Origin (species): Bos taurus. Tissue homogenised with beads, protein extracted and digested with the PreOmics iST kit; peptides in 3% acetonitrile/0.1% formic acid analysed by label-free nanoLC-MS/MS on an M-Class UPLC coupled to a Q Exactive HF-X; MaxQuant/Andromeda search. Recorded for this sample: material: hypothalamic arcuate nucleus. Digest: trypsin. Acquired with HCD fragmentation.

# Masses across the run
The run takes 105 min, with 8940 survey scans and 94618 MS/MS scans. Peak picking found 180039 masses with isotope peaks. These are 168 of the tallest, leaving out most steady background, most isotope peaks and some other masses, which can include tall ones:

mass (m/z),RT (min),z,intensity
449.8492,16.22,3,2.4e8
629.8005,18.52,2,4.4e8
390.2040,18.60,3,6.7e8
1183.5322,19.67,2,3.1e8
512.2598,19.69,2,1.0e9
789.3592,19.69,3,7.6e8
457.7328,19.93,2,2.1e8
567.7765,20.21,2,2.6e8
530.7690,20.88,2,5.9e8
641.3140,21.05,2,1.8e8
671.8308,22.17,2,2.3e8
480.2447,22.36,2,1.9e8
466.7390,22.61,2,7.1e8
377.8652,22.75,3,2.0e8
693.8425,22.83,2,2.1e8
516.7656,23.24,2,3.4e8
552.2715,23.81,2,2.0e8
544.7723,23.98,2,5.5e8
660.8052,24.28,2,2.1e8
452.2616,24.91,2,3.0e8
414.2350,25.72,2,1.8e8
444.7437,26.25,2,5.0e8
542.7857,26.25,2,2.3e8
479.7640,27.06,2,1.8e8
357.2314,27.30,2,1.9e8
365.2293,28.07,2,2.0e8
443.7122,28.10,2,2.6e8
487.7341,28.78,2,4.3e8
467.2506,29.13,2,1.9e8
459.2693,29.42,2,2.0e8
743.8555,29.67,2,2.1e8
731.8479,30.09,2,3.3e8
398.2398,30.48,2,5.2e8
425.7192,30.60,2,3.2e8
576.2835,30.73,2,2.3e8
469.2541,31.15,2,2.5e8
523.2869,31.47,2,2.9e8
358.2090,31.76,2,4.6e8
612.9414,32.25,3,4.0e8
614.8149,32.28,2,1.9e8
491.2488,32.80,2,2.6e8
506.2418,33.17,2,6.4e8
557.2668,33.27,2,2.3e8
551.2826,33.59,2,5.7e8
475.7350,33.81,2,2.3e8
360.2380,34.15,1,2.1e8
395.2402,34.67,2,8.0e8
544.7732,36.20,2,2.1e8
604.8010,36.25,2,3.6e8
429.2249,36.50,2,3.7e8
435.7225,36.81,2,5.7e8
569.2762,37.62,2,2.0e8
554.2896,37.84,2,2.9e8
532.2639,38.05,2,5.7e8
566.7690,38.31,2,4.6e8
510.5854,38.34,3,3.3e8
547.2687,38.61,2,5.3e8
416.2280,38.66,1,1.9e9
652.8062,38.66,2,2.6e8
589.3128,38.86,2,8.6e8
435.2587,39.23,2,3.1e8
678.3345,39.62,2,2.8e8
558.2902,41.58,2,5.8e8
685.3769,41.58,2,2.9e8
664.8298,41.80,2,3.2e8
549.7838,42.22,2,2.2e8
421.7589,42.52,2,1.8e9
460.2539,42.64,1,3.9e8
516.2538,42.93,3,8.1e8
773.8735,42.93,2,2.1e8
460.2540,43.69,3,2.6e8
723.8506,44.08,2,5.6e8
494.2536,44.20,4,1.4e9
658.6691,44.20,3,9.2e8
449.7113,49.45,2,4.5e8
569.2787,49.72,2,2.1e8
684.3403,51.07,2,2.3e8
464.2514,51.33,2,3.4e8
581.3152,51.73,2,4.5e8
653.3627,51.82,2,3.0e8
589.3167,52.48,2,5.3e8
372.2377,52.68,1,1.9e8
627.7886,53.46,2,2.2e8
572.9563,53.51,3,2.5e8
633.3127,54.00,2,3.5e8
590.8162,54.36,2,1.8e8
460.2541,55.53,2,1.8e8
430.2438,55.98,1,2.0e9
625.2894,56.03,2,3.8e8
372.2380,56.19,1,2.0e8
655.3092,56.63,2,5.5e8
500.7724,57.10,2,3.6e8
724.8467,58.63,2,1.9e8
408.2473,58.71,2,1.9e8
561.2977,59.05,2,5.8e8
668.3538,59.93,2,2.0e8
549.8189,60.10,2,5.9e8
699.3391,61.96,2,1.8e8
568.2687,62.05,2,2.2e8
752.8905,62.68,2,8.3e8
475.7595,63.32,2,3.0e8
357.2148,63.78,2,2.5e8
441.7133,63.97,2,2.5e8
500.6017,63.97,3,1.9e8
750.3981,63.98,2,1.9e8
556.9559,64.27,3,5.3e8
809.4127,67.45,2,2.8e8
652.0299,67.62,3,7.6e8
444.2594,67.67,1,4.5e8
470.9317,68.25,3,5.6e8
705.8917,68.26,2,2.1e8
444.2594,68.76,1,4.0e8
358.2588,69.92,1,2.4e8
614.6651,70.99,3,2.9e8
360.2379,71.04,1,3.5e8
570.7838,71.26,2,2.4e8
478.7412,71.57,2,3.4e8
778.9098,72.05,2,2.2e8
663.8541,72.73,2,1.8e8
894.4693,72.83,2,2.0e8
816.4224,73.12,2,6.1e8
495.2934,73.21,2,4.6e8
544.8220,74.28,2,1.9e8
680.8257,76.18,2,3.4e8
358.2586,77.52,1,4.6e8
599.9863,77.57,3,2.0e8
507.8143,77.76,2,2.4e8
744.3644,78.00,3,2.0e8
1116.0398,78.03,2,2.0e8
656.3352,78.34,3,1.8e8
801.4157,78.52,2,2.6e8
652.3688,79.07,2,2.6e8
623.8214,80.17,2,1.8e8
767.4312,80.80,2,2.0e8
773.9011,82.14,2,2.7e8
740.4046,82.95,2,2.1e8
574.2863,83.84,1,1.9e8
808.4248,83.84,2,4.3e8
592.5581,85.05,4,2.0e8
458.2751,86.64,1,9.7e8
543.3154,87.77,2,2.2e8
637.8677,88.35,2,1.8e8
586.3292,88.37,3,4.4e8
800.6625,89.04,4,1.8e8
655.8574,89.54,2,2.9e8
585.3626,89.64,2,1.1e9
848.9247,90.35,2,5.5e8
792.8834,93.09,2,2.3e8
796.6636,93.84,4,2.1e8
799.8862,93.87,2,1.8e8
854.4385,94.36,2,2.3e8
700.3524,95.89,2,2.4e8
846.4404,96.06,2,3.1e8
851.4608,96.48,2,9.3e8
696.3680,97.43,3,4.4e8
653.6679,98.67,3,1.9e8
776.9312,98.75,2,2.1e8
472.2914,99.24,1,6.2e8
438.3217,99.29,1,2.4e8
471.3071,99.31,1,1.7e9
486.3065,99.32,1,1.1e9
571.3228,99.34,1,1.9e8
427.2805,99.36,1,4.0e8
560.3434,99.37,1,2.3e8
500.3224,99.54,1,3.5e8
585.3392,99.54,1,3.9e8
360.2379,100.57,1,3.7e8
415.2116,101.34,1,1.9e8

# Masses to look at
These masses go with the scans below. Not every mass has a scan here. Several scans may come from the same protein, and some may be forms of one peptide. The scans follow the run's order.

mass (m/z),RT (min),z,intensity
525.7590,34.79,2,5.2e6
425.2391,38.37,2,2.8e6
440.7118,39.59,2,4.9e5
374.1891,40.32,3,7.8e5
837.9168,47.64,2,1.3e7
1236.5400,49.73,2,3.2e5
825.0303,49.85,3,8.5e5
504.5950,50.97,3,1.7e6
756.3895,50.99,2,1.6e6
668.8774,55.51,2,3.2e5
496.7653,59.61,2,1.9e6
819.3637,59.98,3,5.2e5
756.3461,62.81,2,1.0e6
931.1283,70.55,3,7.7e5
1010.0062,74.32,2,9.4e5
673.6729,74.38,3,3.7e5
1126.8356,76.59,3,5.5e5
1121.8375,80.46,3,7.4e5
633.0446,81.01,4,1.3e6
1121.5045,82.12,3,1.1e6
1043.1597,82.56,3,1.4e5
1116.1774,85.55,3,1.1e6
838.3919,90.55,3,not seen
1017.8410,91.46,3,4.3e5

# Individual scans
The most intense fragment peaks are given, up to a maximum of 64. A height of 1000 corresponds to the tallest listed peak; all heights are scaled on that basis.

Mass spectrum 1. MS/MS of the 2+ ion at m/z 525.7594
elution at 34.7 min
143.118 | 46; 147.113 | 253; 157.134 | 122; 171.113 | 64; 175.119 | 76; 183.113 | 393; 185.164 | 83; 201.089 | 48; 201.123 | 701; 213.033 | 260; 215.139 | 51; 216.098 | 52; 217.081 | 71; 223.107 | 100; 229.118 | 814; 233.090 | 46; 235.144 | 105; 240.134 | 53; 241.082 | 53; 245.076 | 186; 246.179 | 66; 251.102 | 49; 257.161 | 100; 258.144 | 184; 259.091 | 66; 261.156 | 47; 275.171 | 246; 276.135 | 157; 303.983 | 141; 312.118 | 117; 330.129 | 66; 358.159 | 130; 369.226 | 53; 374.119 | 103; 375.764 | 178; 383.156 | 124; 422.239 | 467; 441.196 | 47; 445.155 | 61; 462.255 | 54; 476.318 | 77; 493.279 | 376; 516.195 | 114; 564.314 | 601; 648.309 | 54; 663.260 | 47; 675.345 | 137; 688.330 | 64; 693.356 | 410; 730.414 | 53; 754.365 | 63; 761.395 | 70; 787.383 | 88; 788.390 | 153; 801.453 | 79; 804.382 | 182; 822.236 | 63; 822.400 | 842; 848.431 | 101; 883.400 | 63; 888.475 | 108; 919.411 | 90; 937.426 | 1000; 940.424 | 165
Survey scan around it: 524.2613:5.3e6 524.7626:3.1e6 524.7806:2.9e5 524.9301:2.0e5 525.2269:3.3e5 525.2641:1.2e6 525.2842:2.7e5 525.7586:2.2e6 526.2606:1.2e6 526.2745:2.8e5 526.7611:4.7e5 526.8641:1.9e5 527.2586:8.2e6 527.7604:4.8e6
Fragment matches: 147.113 y1; 201.089 int. EA; 201.123 a2; 217.081 int. DE-CO; 229.118 b2; 241.082 int. EE-H2O; 245.076 int. DE; 257.161 y2-H2O; 258.144 y2-NH3; 259.091 int. EE; 275.171 y2; 276.135 int. FQ; 312.118 int. EEA-H2O; 330.129 int. EEA; 358.159 b3; 374.119 int. DEE; 422.239 y3; 445.155 int. DEEA; 493.279 y4; 564.314 y5; 675.345 y6-H2O; 693.356 y6; 804.382 y7-H2O; 822.400 y7; 919.411 y8-H2O; 937.426 y8
Suggested sequence: LDEEAAFQK (prob. 0.99)
From: Ankyrin 2 (ANK2, A0AAA9T728)

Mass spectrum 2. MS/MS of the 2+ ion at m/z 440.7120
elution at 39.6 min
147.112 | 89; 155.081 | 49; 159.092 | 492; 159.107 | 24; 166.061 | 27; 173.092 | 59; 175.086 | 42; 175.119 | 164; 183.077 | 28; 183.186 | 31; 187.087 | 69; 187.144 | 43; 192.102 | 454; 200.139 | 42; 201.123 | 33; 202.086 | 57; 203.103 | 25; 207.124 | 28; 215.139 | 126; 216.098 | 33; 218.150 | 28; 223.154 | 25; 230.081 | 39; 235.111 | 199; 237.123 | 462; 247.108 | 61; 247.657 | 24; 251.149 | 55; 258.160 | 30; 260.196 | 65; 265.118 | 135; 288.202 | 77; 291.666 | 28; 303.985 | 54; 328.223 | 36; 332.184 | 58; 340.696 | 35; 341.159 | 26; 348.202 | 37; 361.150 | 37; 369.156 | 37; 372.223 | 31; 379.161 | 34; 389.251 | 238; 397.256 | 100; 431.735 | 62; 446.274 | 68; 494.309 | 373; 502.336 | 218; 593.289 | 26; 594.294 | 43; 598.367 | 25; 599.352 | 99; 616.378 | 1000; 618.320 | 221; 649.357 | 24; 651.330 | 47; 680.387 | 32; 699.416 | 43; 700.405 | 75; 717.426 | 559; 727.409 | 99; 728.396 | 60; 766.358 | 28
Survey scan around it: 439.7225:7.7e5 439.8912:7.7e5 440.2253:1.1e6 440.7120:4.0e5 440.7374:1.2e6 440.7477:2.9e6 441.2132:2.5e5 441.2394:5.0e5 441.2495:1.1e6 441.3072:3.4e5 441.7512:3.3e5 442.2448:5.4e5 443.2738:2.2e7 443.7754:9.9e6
Fragment matches: none
Suggested sequence: no peptide assigned
Seems to contain ions of: YTNLTLR (2+, m/z 440.75): 175.119 y1; 265.118 b2; 288.202 y2; 379.161 b3; 389.251 y3; 502.336 y4; 593.289 b5; 616.378 y5; 717.426 y6

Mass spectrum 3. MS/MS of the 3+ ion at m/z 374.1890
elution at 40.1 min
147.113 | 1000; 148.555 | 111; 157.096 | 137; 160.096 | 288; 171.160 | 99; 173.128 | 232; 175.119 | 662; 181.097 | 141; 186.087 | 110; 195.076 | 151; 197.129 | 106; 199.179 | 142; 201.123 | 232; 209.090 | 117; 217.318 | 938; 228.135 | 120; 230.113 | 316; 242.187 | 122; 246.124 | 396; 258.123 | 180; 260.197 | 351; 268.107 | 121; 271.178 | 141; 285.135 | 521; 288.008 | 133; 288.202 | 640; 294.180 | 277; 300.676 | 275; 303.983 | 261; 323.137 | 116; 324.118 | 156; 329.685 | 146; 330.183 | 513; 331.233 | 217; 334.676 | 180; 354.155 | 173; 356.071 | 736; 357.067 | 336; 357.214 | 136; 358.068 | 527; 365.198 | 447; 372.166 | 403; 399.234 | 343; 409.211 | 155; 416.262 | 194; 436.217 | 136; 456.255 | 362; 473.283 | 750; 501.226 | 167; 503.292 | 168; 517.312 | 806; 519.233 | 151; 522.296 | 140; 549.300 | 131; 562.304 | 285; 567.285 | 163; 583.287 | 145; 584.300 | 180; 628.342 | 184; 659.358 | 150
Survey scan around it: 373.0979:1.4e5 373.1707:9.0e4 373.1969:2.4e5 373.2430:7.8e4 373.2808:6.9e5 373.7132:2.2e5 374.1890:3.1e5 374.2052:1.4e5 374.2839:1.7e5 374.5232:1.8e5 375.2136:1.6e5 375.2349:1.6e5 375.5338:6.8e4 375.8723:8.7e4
Fragment matches: 175.119 y1; 271.178 y2-NH3; 285.135 b2; 288.202 y2; 354.155 b3-H2O; 372.166 b3; 399.234 y3-NH3; 416.262 y3; 456.255 y4-NH3; 473.283 y4; 501.226 b4-H2O; 519.233 b4
Suggested sequence: FHSFEGQLR (prob. 0.99)
From: OCIA domain-containing protein 2 (OCIAD2, Q3SYY7)

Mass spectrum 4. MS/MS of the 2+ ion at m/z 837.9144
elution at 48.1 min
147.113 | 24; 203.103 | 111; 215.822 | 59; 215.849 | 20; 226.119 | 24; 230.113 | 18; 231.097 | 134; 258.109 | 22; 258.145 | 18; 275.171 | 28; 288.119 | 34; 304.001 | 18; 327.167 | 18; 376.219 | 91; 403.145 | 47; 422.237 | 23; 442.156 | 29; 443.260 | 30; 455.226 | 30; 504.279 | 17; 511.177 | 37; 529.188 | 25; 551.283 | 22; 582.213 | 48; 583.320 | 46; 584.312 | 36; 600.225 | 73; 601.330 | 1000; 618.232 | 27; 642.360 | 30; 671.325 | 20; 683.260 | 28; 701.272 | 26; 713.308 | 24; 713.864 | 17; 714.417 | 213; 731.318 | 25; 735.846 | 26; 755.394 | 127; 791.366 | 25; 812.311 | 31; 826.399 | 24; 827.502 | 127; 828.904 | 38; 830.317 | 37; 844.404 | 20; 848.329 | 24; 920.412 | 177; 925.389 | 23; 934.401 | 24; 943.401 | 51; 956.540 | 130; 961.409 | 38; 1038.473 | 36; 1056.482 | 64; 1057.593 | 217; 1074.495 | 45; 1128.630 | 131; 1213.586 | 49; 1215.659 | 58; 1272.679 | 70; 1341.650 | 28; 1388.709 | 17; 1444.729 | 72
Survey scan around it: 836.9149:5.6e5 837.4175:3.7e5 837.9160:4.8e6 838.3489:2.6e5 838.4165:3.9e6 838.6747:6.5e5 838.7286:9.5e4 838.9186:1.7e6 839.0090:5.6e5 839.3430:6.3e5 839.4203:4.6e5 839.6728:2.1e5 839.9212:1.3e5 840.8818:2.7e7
Fragment matches: 147.113 y1; 203.103 a2; 226.119 int. PQ; 230.113 int. QT; 231.097 b2; 258.145 y2-NH3; 275.171 y2; 288.119 b3; 327.167 int. PQT; 376.219 y3; 403.145 b4; 442.156 b5-H2O; 455.226 int. PQTQ; 504.279 y4; 529.188 b6-H2O; 583.320 y5-H2O; 600.225 b7-H2O; 601.330 y5; 618.232 b7; 701.272 b8-H2O; 713.864 y14-H2O++; 714.417 y6; 827.502 y7; 828.904 p-H2O++; 830.317 b9-H2O; 848.329 b9; 943.401 b10-H2O; 956.540 y8; 961.409 b10; 1056.482 b11-H2O; 1057.593 y9; 1074.495 b11; 1128.630 y10; 1215.659 y11; 1272.679 y12; 1444.729 y14
Suggested sequence: TEGDGSATELLPQTQK (prob. 0.99)
From: Ankyrin 2 (ANK2, A0AAA9T728)

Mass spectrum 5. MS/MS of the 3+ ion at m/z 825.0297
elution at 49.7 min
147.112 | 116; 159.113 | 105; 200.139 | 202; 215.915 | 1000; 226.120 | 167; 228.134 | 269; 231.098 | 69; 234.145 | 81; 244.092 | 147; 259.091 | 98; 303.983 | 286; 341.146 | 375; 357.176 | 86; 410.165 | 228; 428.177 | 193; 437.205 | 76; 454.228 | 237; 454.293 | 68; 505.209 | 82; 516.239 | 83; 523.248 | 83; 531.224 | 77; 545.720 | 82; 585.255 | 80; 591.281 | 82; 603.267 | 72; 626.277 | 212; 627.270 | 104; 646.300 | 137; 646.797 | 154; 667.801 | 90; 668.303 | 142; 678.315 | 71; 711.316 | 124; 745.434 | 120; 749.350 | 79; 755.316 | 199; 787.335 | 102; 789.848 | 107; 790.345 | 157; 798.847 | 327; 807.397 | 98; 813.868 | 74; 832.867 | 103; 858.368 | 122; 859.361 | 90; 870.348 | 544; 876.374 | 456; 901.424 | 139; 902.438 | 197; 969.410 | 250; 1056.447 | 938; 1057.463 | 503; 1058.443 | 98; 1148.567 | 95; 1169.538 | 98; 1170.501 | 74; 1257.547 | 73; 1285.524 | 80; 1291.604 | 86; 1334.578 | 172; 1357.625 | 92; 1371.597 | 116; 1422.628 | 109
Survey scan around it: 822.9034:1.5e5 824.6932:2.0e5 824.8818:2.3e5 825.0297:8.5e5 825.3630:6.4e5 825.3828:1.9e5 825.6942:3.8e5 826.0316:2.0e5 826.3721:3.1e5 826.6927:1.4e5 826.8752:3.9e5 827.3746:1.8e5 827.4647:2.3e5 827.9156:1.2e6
Fragment matches: 147.112 y1; 226.120 int. PQ; 231.098 a2; 234.145 y2; 244.092 int. QD; 259.091 b2; 341.146 int. PQD; 428.177 int. PQDS; 437.205 y4-NH3; 454.228 y4; 626.277 y6; 755.316 y7; 787.335 b7-H2O; 789.848 y15-H2O++; 790.345 y15-NH3++; 798.847 y15++; 858.368 b8-H2O; 870.348 y8; 876.374 b8; 969.410 y9; 1056.447 y10; 1169.538 y11; 1285.524 b12-H2O; 1371.597 y13
Suggested sequence: EEITM[Oxidation]QGAPQDSISVDEGDGYSK with an M+1 precursor (prob. 0.99)
From: Ankyrin 2 (ANK2, A0AAA9T728)

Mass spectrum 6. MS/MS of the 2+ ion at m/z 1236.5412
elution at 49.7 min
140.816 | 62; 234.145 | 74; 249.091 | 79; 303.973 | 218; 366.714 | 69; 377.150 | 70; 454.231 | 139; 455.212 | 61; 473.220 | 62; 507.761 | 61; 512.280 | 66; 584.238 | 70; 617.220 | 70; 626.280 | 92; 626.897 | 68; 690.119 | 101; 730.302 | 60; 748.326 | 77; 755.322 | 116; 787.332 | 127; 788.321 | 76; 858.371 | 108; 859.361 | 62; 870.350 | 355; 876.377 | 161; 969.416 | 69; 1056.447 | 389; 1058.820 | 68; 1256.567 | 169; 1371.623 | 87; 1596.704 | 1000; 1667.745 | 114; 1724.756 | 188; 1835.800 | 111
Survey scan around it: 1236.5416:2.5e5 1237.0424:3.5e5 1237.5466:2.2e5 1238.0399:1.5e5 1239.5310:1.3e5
Fragment matches: 234.145 y2; 249.091 int. TM[Oxidation]; 377.150 int. TM[Oxidation]Q; 454.231 y4; 455.212 b4-H2O; 473.220 b4; 626.280 y6; 730.302 b6-H2O; 748.326 b6; 755.322 y7; 787.332 b7-H2O; 788.321 b7-NH3; 858.371 b8-H2O; 870.350 y8; 876.377 b8; 969.416 y9; 1056.447 y10; 1256.567 y12; 1596.704 y15; 1667.745 y16; 1724.756 y17; 1835.800 y18-NH3
Suggested sequence: EEITM[Oxidation]QGAPQDSISVDEGDGYSK (prob. 0.99)
From: Ankyrin 2 (ANK2, A0AAA9T728)

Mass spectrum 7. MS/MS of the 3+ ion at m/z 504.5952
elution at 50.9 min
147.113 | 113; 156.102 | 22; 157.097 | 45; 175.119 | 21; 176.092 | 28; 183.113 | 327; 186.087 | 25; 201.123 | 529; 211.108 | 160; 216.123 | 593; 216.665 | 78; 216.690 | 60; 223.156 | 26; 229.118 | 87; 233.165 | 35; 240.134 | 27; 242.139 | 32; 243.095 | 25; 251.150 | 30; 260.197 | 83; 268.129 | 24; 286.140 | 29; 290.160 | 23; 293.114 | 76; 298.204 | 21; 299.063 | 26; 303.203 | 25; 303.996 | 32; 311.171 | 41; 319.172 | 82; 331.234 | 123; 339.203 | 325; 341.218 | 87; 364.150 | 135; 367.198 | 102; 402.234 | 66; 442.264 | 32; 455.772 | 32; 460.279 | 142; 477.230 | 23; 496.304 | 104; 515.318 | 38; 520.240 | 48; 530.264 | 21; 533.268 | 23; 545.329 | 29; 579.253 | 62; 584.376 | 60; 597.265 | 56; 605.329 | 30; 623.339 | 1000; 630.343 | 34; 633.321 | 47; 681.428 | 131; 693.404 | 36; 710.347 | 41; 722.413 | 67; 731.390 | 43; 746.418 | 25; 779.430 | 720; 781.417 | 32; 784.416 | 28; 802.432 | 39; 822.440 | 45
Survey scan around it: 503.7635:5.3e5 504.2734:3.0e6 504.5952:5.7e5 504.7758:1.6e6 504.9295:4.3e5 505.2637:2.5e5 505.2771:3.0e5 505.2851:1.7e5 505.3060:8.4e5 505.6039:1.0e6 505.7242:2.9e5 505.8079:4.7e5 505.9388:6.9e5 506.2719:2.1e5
Fragment matches: 147.113 y1; 201.123 y2-NH3; 223.156 a2; 251.150 b2; 290.160 b3-H2O; 402.234 y4; 515.318 y5; 579.253 b6-H2O; 597.265 b6; 630.343 y6; 710.347 b7; 731.390 y7; 784.416 y8-H2O; 802.432 y8
Suggested sequence: HLGDSSLATDLPSAK (prob. 0.99)
From: Ankyrin 2 (ANK2, A0AAA9T728)
Apparently also in the isolation window: EVGVYEALK (2+, m/z 504.27): 229.118 b2; 260.197 y2; 286.140 b3; 331.234 y3; 460.279 y4; 623.339 y5; 779.430 y7

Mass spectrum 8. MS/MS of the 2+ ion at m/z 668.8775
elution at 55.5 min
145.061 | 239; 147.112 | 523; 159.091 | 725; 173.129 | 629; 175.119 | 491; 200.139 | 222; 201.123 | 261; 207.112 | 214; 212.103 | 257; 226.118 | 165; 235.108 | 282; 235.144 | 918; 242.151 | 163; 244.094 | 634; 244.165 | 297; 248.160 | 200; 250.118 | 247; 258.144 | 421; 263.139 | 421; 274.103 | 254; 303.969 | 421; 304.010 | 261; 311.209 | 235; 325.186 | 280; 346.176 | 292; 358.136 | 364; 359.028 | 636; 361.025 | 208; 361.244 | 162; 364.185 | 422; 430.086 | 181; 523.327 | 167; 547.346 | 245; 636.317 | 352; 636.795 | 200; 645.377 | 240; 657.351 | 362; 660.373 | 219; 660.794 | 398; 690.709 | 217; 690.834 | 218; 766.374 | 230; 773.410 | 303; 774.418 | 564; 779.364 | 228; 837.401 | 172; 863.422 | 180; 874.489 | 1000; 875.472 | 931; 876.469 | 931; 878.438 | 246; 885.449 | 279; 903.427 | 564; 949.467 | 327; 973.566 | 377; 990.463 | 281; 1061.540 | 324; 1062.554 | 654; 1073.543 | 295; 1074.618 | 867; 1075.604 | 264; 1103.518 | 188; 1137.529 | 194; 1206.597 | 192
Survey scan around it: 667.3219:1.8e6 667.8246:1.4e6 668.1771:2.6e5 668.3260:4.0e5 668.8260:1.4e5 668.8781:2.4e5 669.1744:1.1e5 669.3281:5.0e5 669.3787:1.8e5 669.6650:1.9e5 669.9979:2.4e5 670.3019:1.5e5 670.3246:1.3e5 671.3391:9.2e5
Fragment matches: 147.112 y1; 235.144 a2; 248.160 y2; 263.139 b2; 346.176 b3-H2O; 361.244 y3; 364.185 b3; 547.346 y5; 874.489 y8; 973.566 y9; 1074.618 y10
Suggested sequence: VYTVNNVSVITK (prob. 0.99)
From: Ankyrin repeat domain 13A (ANKRD13A, F1N545)

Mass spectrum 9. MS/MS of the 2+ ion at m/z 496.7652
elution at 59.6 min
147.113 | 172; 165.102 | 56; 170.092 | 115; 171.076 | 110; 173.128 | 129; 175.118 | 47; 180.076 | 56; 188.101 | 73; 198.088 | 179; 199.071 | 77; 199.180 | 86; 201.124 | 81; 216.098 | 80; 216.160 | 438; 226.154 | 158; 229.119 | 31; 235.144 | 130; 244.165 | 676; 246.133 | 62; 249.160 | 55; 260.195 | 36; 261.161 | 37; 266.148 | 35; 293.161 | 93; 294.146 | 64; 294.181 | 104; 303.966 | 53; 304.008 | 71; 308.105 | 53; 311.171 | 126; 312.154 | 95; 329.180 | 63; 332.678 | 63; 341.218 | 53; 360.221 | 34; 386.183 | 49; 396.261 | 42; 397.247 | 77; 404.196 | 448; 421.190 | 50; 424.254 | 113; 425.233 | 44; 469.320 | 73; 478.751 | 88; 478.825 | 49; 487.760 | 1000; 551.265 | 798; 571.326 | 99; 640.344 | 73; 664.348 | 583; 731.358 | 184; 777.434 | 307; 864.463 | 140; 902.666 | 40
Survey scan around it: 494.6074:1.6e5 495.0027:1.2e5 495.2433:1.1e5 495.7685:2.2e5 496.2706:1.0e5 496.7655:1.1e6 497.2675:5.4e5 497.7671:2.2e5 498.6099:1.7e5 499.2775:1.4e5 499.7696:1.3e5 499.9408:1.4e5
Fragment matches: 147.113 y1; 173.128 int. SL-CO; 188.101 a2; 198.088 b2-H2O; 199.071 b2-NH3; 201.124 int. SL; 216.098 b2; 226.154 y2-H2O; 244.165 y2; 261.161 int. LF; 308.105 int. FC[Carbamidomethyl]; 311.171 b3-H2O; 312.154 b3-NH3; 329.180 b3; 332.678 y5++; 386.183 y3-H2O; 404.196 y3; 421.190 int. LFC[Carbamidomethyl]; 424.254 b4-H2O; 487.760 p-H2O++; 551.265 y4; 571.326 b5-H2O; 664.348 y5; 731.358 b6-H2O; 777.434 y6; 864.463 y7
Suggested sequence: QSLLFC[Carbamidomethyl]PK (prob. 0.99)
From: OCIA domain-containing protein 2 (OCIAD2, Q3SYY7)

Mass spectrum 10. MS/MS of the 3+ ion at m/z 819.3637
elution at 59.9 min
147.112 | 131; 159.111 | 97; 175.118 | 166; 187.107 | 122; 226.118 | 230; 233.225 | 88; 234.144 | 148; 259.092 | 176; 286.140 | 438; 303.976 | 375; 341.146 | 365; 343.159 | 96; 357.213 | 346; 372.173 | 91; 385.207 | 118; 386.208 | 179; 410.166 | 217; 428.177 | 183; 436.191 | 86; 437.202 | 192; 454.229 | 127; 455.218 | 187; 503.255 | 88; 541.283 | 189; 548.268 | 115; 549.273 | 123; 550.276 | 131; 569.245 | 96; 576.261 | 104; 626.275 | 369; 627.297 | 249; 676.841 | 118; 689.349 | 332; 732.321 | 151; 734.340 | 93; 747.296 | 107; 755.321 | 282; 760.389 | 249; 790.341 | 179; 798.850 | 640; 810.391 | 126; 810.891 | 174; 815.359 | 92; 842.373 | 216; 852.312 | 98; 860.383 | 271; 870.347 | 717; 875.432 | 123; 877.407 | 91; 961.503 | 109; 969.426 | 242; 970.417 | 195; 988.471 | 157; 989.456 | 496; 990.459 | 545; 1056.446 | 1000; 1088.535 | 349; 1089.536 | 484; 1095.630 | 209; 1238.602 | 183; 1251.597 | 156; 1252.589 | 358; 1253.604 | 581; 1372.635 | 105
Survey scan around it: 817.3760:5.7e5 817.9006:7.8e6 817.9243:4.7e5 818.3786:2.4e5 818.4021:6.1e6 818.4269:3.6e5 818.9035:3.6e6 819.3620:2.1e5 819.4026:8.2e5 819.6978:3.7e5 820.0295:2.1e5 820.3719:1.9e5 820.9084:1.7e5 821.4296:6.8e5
Relative to scan 6, this peptide measures about 16.00 Da lighter. Recurring here: that scan's y2, y4, y6, y7, y8, y9 and y10. Shifted by that mass: scan 6's b6 to 732.321, b8 to 860.383.
Fragment matches: 147.112 y1; 226.118 int. GAP; 234.144 y2; 259.092 b2; 341.146 int. PQD; 372.173 b3; 428.177 int. PQDS; 437.202 y4-NH3; 454.229 y4; 455.218 b4-H2O; 576.261 y11-H2O++; 626.275 y6; 732.321 b6; 755.321 y7; 790.341 y15-NH3++; 798.850 y15++; 842.373 b8-H2O; 860.383 b8; 870.347 y8; 969.426 y9; 1056.446 y10
Suggested sequence: EEITMQGAPQDSISVDEGDGYSK (prob. 0.99)
From: Ankyrin 2 (ANK2, A0AAA9T728)
Apparently also in the isolation window: LGDVYVNDAFGTAHR (2+, m/z 817.90): 175.118 y1; 286.140 b3; 385.207 b4; 541.283 y5; 548.268 b5; 1252.589 b12

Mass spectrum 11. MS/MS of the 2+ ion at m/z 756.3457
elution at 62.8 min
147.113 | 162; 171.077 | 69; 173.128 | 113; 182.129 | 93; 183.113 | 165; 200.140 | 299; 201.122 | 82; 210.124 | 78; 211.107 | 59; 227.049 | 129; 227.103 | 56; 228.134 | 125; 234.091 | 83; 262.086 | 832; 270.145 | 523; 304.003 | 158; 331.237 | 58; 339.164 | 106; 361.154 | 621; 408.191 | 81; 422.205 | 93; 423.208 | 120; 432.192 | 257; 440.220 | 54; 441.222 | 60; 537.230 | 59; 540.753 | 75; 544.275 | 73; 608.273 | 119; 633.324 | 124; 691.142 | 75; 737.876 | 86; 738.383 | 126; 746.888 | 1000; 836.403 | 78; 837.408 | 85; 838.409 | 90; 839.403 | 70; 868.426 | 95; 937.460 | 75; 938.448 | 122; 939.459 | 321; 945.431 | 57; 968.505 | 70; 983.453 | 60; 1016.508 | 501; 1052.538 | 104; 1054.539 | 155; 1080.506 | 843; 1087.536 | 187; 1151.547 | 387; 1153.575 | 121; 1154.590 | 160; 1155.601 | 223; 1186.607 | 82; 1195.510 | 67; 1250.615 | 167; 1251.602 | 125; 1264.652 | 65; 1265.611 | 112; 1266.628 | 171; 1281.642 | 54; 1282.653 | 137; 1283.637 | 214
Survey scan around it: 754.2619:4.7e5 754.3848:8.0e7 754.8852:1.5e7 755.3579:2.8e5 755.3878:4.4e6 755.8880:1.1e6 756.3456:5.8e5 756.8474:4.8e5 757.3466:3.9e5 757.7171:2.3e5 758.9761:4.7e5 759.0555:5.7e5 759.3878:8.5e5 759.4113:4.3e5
Fragment matches: 147.113 y1; 234.091 a2; 262.086 b2; 361.154 b3; 408.191 y3; 432.192 b4; 537.230 y4; 540.753 y9++; 544.275 y5-CH4SO; 608.273 y5; 868.426 y7; 983.453 y8; 1016.508 y9-CH4SO; 1080.506 y9; 1151.547 y10; 1186.607 y11-CH4SO; 1250.615 y11
Suggested sequence: TC[Carbamidomethyl]VAPDIFAENM[Oxidation]K (prob. 0.99)
From: Hydroxymethylglutaryl-CoA synthase (HMGCS1, F6RJG0)

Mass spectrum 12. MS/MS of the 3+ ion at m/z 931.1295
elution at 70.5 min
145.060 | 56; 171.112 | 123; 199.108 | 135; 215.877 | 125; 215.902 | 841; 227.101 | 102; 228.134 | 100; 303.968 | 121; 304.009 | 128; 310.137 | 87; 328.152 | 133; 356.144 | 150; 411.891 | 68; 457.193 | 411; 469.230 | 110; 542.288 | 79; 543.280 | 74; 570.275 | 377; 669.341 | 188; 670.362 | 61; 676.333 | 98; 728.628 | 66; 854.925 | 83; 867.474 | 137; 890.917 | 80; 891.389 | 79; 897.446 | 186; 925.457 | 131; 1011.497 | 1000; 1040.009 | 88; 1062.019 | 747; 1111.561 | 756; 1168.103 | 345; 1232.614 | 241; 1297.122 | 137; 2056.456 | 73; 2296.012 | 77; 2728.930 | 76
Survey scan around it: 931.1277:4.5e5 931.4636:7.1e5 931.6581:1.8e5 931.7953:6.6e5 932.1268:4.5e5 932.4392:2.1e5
Fragment matches: 171.112 a2; 199.108 b2; 227.101 int. PE; 310.137 b3-H2O; 328.152 b3; 356.144 int. PEE; 457.193 b4; 469.230 int. PEEI; 570.275 b5; 669.341 b6; 676.333 y6; 854.925 y14++; 897.446 y23+++; 925.457 p-NH3+++; 1011.497 y17++; 1062.019 y18++; 1111.561 y19++; 1168.103 y20++; 1232.614 y21++; 1297.122 y22++
Suggested sequence: TPEEIVTPSEEERLYLQTPTSSER (prob. 0.90)
From: Ankyrin 2 (ANK2, A0AAA9T728)

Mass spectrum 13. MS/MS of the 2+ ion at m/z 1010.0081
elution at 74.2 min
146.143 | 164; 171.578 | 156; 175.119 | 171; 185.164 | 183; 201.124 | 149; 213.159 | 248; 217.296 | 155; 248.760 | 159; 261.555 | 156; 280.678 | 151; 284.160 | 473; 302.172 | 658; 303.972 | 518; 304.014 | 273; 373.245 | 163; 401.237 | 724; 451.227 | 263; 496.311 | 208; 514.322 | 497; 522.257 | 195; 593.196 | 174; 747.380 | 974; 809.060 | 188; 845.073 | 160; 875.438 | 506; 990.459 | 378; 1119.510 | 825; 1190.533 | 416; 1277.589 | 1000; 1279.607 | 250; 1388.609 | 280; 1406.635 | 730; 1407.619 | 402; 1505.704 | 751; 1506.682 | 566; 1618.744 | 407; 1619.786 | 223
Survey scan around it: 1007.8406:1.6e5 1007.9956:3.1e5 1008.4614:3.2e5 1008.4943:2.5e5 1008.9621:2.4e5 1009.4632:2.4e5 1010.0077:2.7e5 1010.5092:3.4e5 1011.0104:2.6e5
Fragment matches: 175.119 y1; 185.164 int. LV-CO; 201.124 int. SL; 213.159 int. LV; 284.160 b3-H2O; 302.172 b3; 373.245 a4; 401.237 b4; 451.227 y3; 496.311 b5-H2O; 514.322 b5; 522.257 y4; 747.380 y6; 875.438 y7; 990.459 y8; 1119.510 y9; 1190.533 y10; 1277.589 y11; 1388.609 y12-H2O; 1406.635 y12; 1505.704 y13; 1618.744 y14
Suggested sequence: TSLVIVESAEDQPQAFER (prob. 0.99)
From: Ankyrin 2 (ANK2, A0AAA9T728)

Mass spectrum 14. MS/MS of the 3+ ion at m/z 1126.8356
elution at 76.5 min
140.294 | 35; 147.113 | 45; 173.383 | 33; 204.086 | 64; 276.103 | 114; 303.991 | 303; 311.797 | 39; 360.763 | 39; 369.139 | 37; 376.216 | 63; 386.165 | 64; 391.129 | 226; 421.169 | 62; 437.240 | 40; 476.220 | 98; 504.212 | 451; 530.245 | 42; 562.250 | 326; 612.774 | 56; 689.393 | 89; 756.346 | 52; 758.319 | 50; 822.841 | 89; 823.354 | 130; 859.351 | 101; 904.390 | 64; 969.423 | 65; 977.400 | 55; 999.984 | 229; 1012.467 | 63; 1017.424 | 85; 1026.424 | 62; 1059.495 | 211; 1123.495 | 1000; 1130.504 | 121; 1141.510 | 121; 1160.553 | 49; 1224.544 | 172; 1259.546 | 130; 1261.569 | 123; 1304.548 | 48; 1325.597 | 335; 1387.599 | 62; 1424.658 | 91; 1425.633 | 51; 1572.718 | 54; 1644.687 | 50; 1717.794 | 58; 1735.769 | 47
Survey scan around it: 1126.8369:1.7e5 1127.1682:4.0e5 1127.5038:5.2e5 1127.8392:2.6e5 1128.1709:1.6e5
Fragment matches: 147.113 y1; 276.103 b2; 376.216 y3; 386.165 int. EQQ; 391.129 b3; 421.169 int. QEY; 476.220 a4; 504.212 b4; 562.250 y10++; 612.774 y11++; 859.351 b7; 969.423 y8; 1017.424 b9; 1059.495 y10-CH4SO; 1123.495 y10; 1130.504 b10; 1224.544 y11; 1259.546 b11; 1325.597 y12; 1387.599 b12; 1424.658 y13
Suggested sequence: M[Oxidation]QDLPEESALEQQEYFVTTPGTEM[Oxidation]SETQK (prob. 0.99)
From: Ankyrin 2 (ANK2, A0AAA9T728)

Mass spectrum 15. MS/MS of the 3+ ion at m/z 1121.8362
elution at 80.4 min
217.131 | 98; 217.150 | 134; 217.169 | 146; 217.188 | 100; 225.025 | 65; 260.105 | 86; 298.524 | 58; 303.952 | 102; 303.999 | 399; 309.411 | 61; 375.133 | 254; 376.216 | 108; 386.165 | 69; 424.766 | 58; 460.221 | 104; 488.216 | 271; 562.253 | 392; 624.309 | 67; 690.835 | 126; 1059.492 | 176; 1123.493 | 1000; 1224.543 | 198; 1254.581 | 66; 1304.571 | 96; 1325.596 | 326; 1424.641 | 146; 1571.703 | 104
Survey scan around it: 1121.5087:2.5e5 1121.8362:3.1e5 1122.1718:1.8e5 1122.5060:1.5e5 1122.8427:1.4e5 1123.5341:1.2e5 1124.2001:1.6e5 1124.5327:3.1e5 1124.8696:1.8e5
Fragment matches: 260.105 b2; 375.133 b3; 376.216 y3; 386.165 int. EQQ; 460.221 a4; 488.216 b4; 562.253 y10++; 1123.493 y10; 1224.543 y11; 1325.596 y12; 1424.641 y13; 1571.703 y14
Suggested sequence: MQDLPEESALEQQEYFVTTP[Oxidation]GTEMSETQK with an M+1 precursor (prob. 0.60); MQDLPEESALEQQEYFVTTPGTEM[Oxidation]SETQK with an M+1 precursor (prob. 0.30)
These differ only in where the modification sits.
From: Ankyrin 2 (ANK2, A0AAA9T728)

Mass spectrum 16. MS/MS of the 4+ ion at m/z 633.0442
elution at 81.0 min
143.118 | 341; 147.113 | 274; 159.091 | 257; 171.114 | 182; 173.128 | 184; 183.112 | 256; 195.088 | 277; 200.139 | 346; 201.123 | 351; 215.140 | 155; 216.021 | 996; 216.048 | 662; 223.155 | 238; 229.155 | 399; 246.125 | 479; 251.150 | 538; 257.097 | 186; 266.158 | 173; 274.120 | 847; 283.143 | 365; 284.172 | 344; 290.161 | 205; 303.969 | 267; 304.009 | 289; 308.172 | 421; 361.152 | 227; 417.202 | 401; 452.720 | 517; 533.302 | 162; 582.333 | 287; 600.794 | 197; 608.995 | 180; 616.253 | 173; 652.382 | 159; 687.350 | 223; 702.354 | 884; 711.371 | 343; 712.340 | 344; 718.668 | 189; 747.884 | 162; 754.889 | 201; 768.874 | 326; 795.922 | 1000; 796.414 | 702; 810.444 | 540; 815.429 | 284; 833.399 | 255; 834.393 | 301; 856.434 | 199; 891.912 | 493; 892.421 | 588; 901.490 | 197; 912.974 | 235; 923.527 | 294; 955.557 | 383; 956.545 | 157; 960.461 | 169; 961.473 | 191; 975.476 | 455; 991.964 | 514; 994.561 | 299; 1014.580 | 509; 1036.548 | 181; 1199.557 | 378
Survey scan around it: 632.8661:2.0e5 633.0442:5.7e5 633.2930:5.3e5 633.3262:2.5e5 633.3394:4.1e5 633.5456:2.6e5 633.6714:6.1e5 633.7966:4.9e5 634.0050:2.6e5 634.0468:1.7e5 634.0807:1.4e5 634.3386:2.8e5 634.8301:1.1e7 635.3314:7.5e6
Fragment matches: 147.113 y1; 159.091 imm W; 246.125 a2; 266.158 y2-H2O; 274.120 b2; 284.172 y2; 361.152 b3; 616.253 b5-H2O; 712.340 y12++; 768.874 y13++; 834.393 y14++; 891.912 y15++; 892.421 y15++ M+1; 991.964 y17++; 1199.557 y10
Suggested sequence: IC[Carbamidomethyl]SWSLDMLSHPQDSM[Oxidation]ELVHK (prob. 0.99)
From: Cytoplasmic dynein 1 intermediate chain 2 (DYNC1I2, Q0III3)
Apparently also in the isolation window: HGLPPAEMAALVEHINAK (3+, m/z 633.34): 195.088 b2; 308.172 b3; 582.333 y5; 702.354 b7; 711.371 y6; 810.444 y7; 833.399 b8; 923.527 y8; 994.561 y9

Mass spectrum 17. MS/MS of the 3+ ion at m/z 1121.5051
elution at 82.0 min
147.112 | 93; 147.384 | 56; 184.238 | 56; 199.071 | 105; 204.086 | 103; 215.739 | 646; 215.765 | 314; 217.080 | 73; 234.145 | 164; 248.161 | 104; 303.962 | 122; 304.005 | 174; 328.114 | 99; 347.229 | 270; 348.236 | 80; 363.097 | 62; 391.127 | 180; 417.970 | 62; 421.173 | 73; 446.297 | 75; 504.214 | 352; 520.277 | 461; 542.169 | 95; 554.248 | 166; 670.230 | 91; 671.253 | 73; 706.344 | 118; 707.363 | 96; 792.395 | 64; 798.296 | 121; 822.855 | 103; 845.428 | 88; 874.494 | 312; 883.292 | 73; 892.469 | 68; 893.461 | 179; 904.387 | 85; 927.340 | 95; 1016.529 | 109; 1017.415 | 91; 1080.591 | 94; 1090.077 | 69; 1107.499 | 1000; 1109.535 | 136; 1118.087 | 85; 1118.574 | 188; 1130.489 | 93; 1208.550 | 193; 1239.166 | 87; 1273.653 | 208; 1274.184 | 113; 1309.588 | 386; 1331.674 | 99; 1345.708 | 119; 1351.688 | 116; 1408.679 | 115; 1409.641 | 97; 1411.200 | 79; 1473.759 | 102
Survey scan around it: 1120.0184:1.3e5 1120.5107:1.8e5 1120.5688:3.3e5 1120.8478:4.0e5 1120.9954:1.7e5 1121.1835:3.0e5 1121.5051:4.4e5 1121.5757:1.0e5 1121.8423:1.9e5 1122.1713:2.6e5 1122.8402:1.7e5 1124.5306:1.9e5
Against scan 14, the neutral mass is about 15.99 Da lighter. The peaks in common include that scan's b3, b4, b9, b10 and y1. Shifted by that mass, divided by the ion's charge: scan 14's y10 to 1107.499, y10++ to 554.248, y11 to 1208.550, y12 to 1309.588, y13 to 1408.679.
Fragment matches: 147.112 y1; 391.127 b3; 421.173 int. QEY; 504.214 b4; 554.248 y10++; 1017.415 b9; 1107.499 y10; 1130.489 b10; 1208.550 y11; 1309.588 y12; 1408.679 y13
Suggested sequence: M[Oxidation]QDLPEESALEQQEYFVTTPGTEMSETQK (prob. 0.90)
From: Ankyrin 2 (ANK2, A0AAA9T728)

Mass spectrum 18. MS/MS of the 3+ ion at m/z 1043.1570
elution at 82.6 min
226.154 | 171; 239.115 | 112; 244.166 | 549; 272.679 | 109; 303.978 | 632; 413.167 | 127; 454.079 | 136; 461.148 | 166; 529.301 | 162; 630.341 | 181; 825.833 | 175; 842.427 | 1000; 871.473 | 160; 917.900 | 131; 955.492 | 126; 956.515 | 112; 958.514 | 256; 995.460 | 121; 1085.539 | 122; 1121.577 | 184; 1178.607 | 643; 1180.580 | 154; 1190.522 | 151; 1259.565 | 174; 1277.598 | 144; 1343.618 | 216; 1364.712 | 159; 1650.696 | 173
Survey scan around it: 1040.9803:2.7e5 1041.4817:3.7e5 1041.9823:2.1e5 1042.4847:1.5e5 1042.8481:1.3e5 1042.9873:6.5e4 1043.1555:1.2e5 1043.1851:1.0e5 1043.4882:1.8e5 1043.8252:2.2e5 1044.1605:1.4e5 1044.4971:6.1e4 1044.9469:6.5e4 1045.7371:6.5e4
Fragment matches: 226.154 y2-H2O; 244.166 y2; 461.148 int. SEED; 529.301 y5; 630.341 y12-H2O++; 825.833 b15++; 871.473 y8; 958.514 y9; 1121.577 y10; 1178.607 y11; 1190.522 b11; 1259.565 b12-H2O; 1364.712 y13; 1650.696 b15
Suggested sequence: EDEASDHPPIVSEEDISVGYSTLQDGIPK (prob. 0.90)
From: Ankyrin 2 (ANK2, A0AAA9T728)

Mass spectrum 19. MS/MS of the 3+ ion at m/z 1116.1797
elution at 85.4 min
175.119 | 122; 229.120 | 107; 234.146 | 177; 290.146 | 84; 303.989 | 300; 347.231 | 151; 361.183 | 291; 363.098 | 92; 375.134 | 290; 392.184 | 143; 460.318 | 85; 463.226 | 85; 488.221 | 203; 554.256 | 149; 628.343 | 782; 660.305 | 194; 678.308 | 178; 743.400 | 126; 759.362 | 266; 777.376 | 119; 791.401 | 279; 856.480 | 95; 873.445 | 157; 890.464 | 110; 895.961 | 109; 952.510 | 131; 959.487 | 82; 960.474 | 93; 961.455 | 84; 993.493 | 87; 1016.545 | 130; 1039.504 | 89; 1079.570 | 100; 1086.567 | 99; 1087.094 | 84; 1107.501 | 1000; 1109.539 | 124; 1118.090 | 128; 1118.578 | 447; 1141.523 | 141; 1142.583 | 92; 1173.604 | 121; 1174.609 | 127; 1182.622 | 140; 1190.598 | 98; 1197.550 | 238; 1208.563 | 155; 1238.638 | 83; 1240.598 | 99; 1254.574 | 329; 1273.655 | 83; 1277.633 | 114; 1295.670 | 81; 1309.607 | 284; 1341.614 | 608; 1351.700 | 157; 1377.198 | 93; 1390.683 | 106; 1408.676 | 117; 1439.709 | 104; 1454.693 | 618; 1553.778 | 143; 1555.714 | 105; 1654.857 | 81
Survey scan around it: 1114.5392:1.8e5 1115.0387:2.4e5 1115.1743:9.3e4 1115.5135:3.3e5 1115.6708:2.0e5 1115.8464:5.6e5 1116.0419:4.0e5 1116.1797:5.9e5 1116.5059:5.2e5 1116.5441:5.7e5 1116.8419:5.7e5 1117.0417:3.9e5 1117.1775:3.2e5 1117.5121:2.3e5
Relative to scan 17, the neutral mass is about 15.98 Da lighter. Shared peaks include that scan's y10, y10++, y11, y12 and y13.
Fragment matches: 375.134 b3; 488.221 b4; 554.256 y10++; 1107.501 y10; 1208.563 y11; 1309.607 y12; 1390.683 y13-H2O; 1408.676 y13; 1555.714 y14
Suggested sequence: MQDLPEESALEQQEYFVTTPGTEMSETQK (prob. 0.90)
From: Ankyrin 2 (ANK2, A0AAA9T728)
Apparently also in the isolation window: DLYANTVLSGGTTM[Oxidation]YPGIADR (2+, m/z 1116.04): 175.119 y1; 229.120 b2; 290.146 y2; 361.183 y3; 392.184 b3; 628.343 y6; 890.464 b8; 1341.614 y13; 1553.778 y15

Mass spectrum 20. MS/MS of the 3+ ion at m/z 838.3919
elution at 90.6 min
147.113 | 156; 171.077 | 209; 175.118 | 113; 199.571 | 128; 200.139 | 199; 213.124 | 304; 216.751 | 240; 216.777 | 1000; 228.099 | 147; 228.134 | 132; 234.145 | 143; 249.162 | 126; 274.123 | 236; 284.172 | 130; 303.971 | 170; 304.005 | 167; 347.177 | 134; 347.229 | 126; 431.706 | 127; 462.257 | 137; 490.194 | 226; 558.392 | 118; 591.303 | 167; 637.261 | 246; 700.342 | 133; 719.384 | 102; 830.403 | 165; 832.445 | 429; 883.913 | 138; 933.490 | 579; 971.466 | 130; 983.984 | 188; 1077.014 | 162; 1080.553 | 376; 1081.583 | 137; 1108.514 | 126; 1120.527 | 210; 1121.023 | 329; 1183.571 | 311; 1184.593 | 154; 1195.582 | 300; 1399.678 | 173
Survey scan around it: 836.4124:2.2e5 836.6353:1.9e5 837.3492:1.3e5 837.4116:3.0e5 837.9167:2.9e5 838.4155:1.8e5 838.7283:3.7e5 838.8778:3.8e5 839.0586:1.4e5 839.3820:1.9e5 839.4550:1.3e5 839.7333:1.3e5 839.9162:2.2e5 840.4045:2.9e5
Relative to scan 16, this peptide measures about 15.99 Da lighter. The peaks in common include that scan's b2, y1 and y2. Shifted by that mass, divided by the ion's charge: that scan's y10 to 1183.571, y15++ to 883.913.
Fragment matches: 147.113 y1; 274.123 b2; 284.172 y2; 883.913 y15++; 1077.014 y18++; 1120.527 y19++; 1121.023 y19++ M+1; 1183.571 y10
Suggested sequence: IC[Carbamidomethyl]SWSLDMLSHPQDSMELVHK (prob. 0.90)
From: Cytoplasmic dynein 1 intermediate chain 2 (DYNC1I2, Q0III3)

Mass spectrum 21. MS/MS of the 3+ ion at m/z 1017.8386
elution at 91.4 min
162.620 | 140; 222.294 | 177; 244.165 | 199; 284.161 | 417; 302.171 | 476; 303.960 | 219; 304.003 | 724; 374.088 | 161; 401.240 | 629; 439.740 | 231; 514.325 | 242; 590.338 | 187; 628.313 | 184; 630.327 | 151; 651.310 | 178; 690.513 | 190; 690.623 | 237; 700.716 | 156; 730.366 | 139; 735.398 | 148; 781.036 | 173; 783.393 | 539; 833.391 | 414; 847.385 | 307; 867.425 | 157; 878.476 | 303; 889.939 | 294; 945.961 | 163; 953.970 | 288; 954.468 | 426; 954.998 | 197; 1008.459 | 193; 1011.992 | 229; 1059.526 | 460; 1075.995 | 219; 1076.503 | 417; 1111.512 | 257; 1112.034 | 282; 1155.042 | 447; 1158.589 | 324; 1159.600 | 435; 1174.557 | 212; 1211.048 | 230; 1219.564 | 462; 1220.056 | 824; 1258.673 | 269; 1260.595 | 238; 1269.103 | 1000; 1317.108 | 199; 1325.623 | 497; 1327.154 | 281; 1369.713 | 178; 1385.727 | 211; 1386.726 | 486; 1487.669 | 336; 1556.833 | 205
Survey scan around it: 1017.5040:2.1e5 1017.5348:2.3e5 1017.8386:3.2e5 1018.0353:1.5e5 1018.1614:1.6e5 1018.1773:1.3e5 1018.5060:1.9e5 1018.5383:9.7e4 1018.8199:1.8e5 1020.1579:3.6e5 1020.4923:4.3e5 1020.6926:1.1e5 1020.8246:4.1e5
Fragment matches: 284.161 b3-H2O; 302.171 b3; 401.240 b4; 514.325 b5; 889.939 y15++; 953.970 y16++; 954.468 y16++ M+1; 1075.995 y18++; 1076.503 y18++ M+1; 1111.512 y19++; 1155.042 y20++; 1211.048 y21-NH3++; 1219.564 y21++; 1220.056 y21++ M+1; 1260.595 y22-NH3++; 1269.103 y22++; 1317.108 y23-NH3++; 1325.623 y23++
Suggested sequence: TSLVIVESAEDQPQAFERLDEEAAFQK with an M+1 precursor (prob. 0.90)
From: Ankyrin 2 (ANK2, A0AAA9T728)

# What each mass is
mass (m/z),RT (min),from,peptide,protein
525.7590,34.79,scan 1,LDEEAAFQK,ANK2
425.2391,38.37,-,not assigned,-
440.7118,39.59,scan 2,not assigned,-
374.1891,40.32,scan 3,FHSFEGQLR,OCIAD2
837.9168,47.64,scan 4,TEGDGSATELLPQTQK,ANK2
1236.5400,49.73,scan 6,EEITM[Oxidation]QGAPQDSISVDEGDGYSK,ANK2
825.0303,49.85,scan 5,EEITM[Oxidation]QGAPQDSISVDEGDGYSK with an M+1 precursor,ANK2
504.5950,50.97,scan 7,HLGDSSLATDLPSAK,ANK2
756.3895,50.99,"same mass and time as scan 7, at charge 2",HLGDSSLATDLPSAK,ANK2
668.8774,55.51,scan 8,VYTVNNVSVITK,ANKRD13A
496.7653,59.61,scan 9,QSLLFC[Carbamidomethyl]PK,OCIAD2
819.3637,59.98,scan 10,EEITMQGAPQDSISVDEGDGYSK,ANK2
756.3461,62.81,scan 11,TC[Carbamidomethyl]VAPDIFAENM[Oxidation]K,HMGCS1
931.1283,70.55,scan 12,TPEEIVTPSEEERLYLQTPTSSER,ANK2
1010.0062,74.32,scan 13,TSLVIVESAEDQPQAFER,ANK2
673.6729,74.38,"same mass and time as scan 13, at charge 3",TSLVIVESAEDQPQAFER,ANK2
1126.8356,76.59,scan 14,M[Oxidation]QDLPEESALEQQEYFVTTPGTEM[Oxidation]SETQK,ANK2
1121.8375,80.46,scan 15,MQDLPEESALEQQEYFVTTP[Oxidation]GTEMSETQK with an M+1 precursor (site uncertain),ANK2
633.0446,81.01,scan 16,IC[Carbamidomethyl]SWSLDMLSHPQDSM[Oxidation]ELVHK,DYNC1I2
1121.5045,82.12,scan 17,M[Oxidation]QDLPEESALEQQEYFVTTPGTEMSETQK,ANK2
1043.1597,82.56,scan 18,EDEASDHPPIVSEEDISVGYSTLQDGIPK,ANK2
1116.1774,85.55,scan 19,MQDLPEESALEQQEYFVTTPGTEMSETQK,ANK2
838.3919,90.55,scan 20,IC[Carbamidomethyl]SWSLDMLSHPQDSMELVHK,DYNC1I2
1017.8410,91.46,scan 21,TSLVIVESAEDQPQAFERLDEEAAFQK with an M+1 precursor,ANK2

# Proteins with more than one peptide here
- Scans 1, 4, 5, 6, 7, 10, 12, 13, 14, 15, 17, 18, 19 and 21: 9 peptides of Ankyrin 2 (ANK2, A0AAA9T728). These scans cover residues 3746-3790, 3801-3829, 3840-3863, 3887-3913, 3990-4012 and 4069-4083 of its 4179 residues.
- Scans 3 and 9: 2 peptides of OCIA domain-containing protein 2 (OCIAD2, Q3SYY7). These scans cover residues 22-29 and 110-118 of its 154 residues.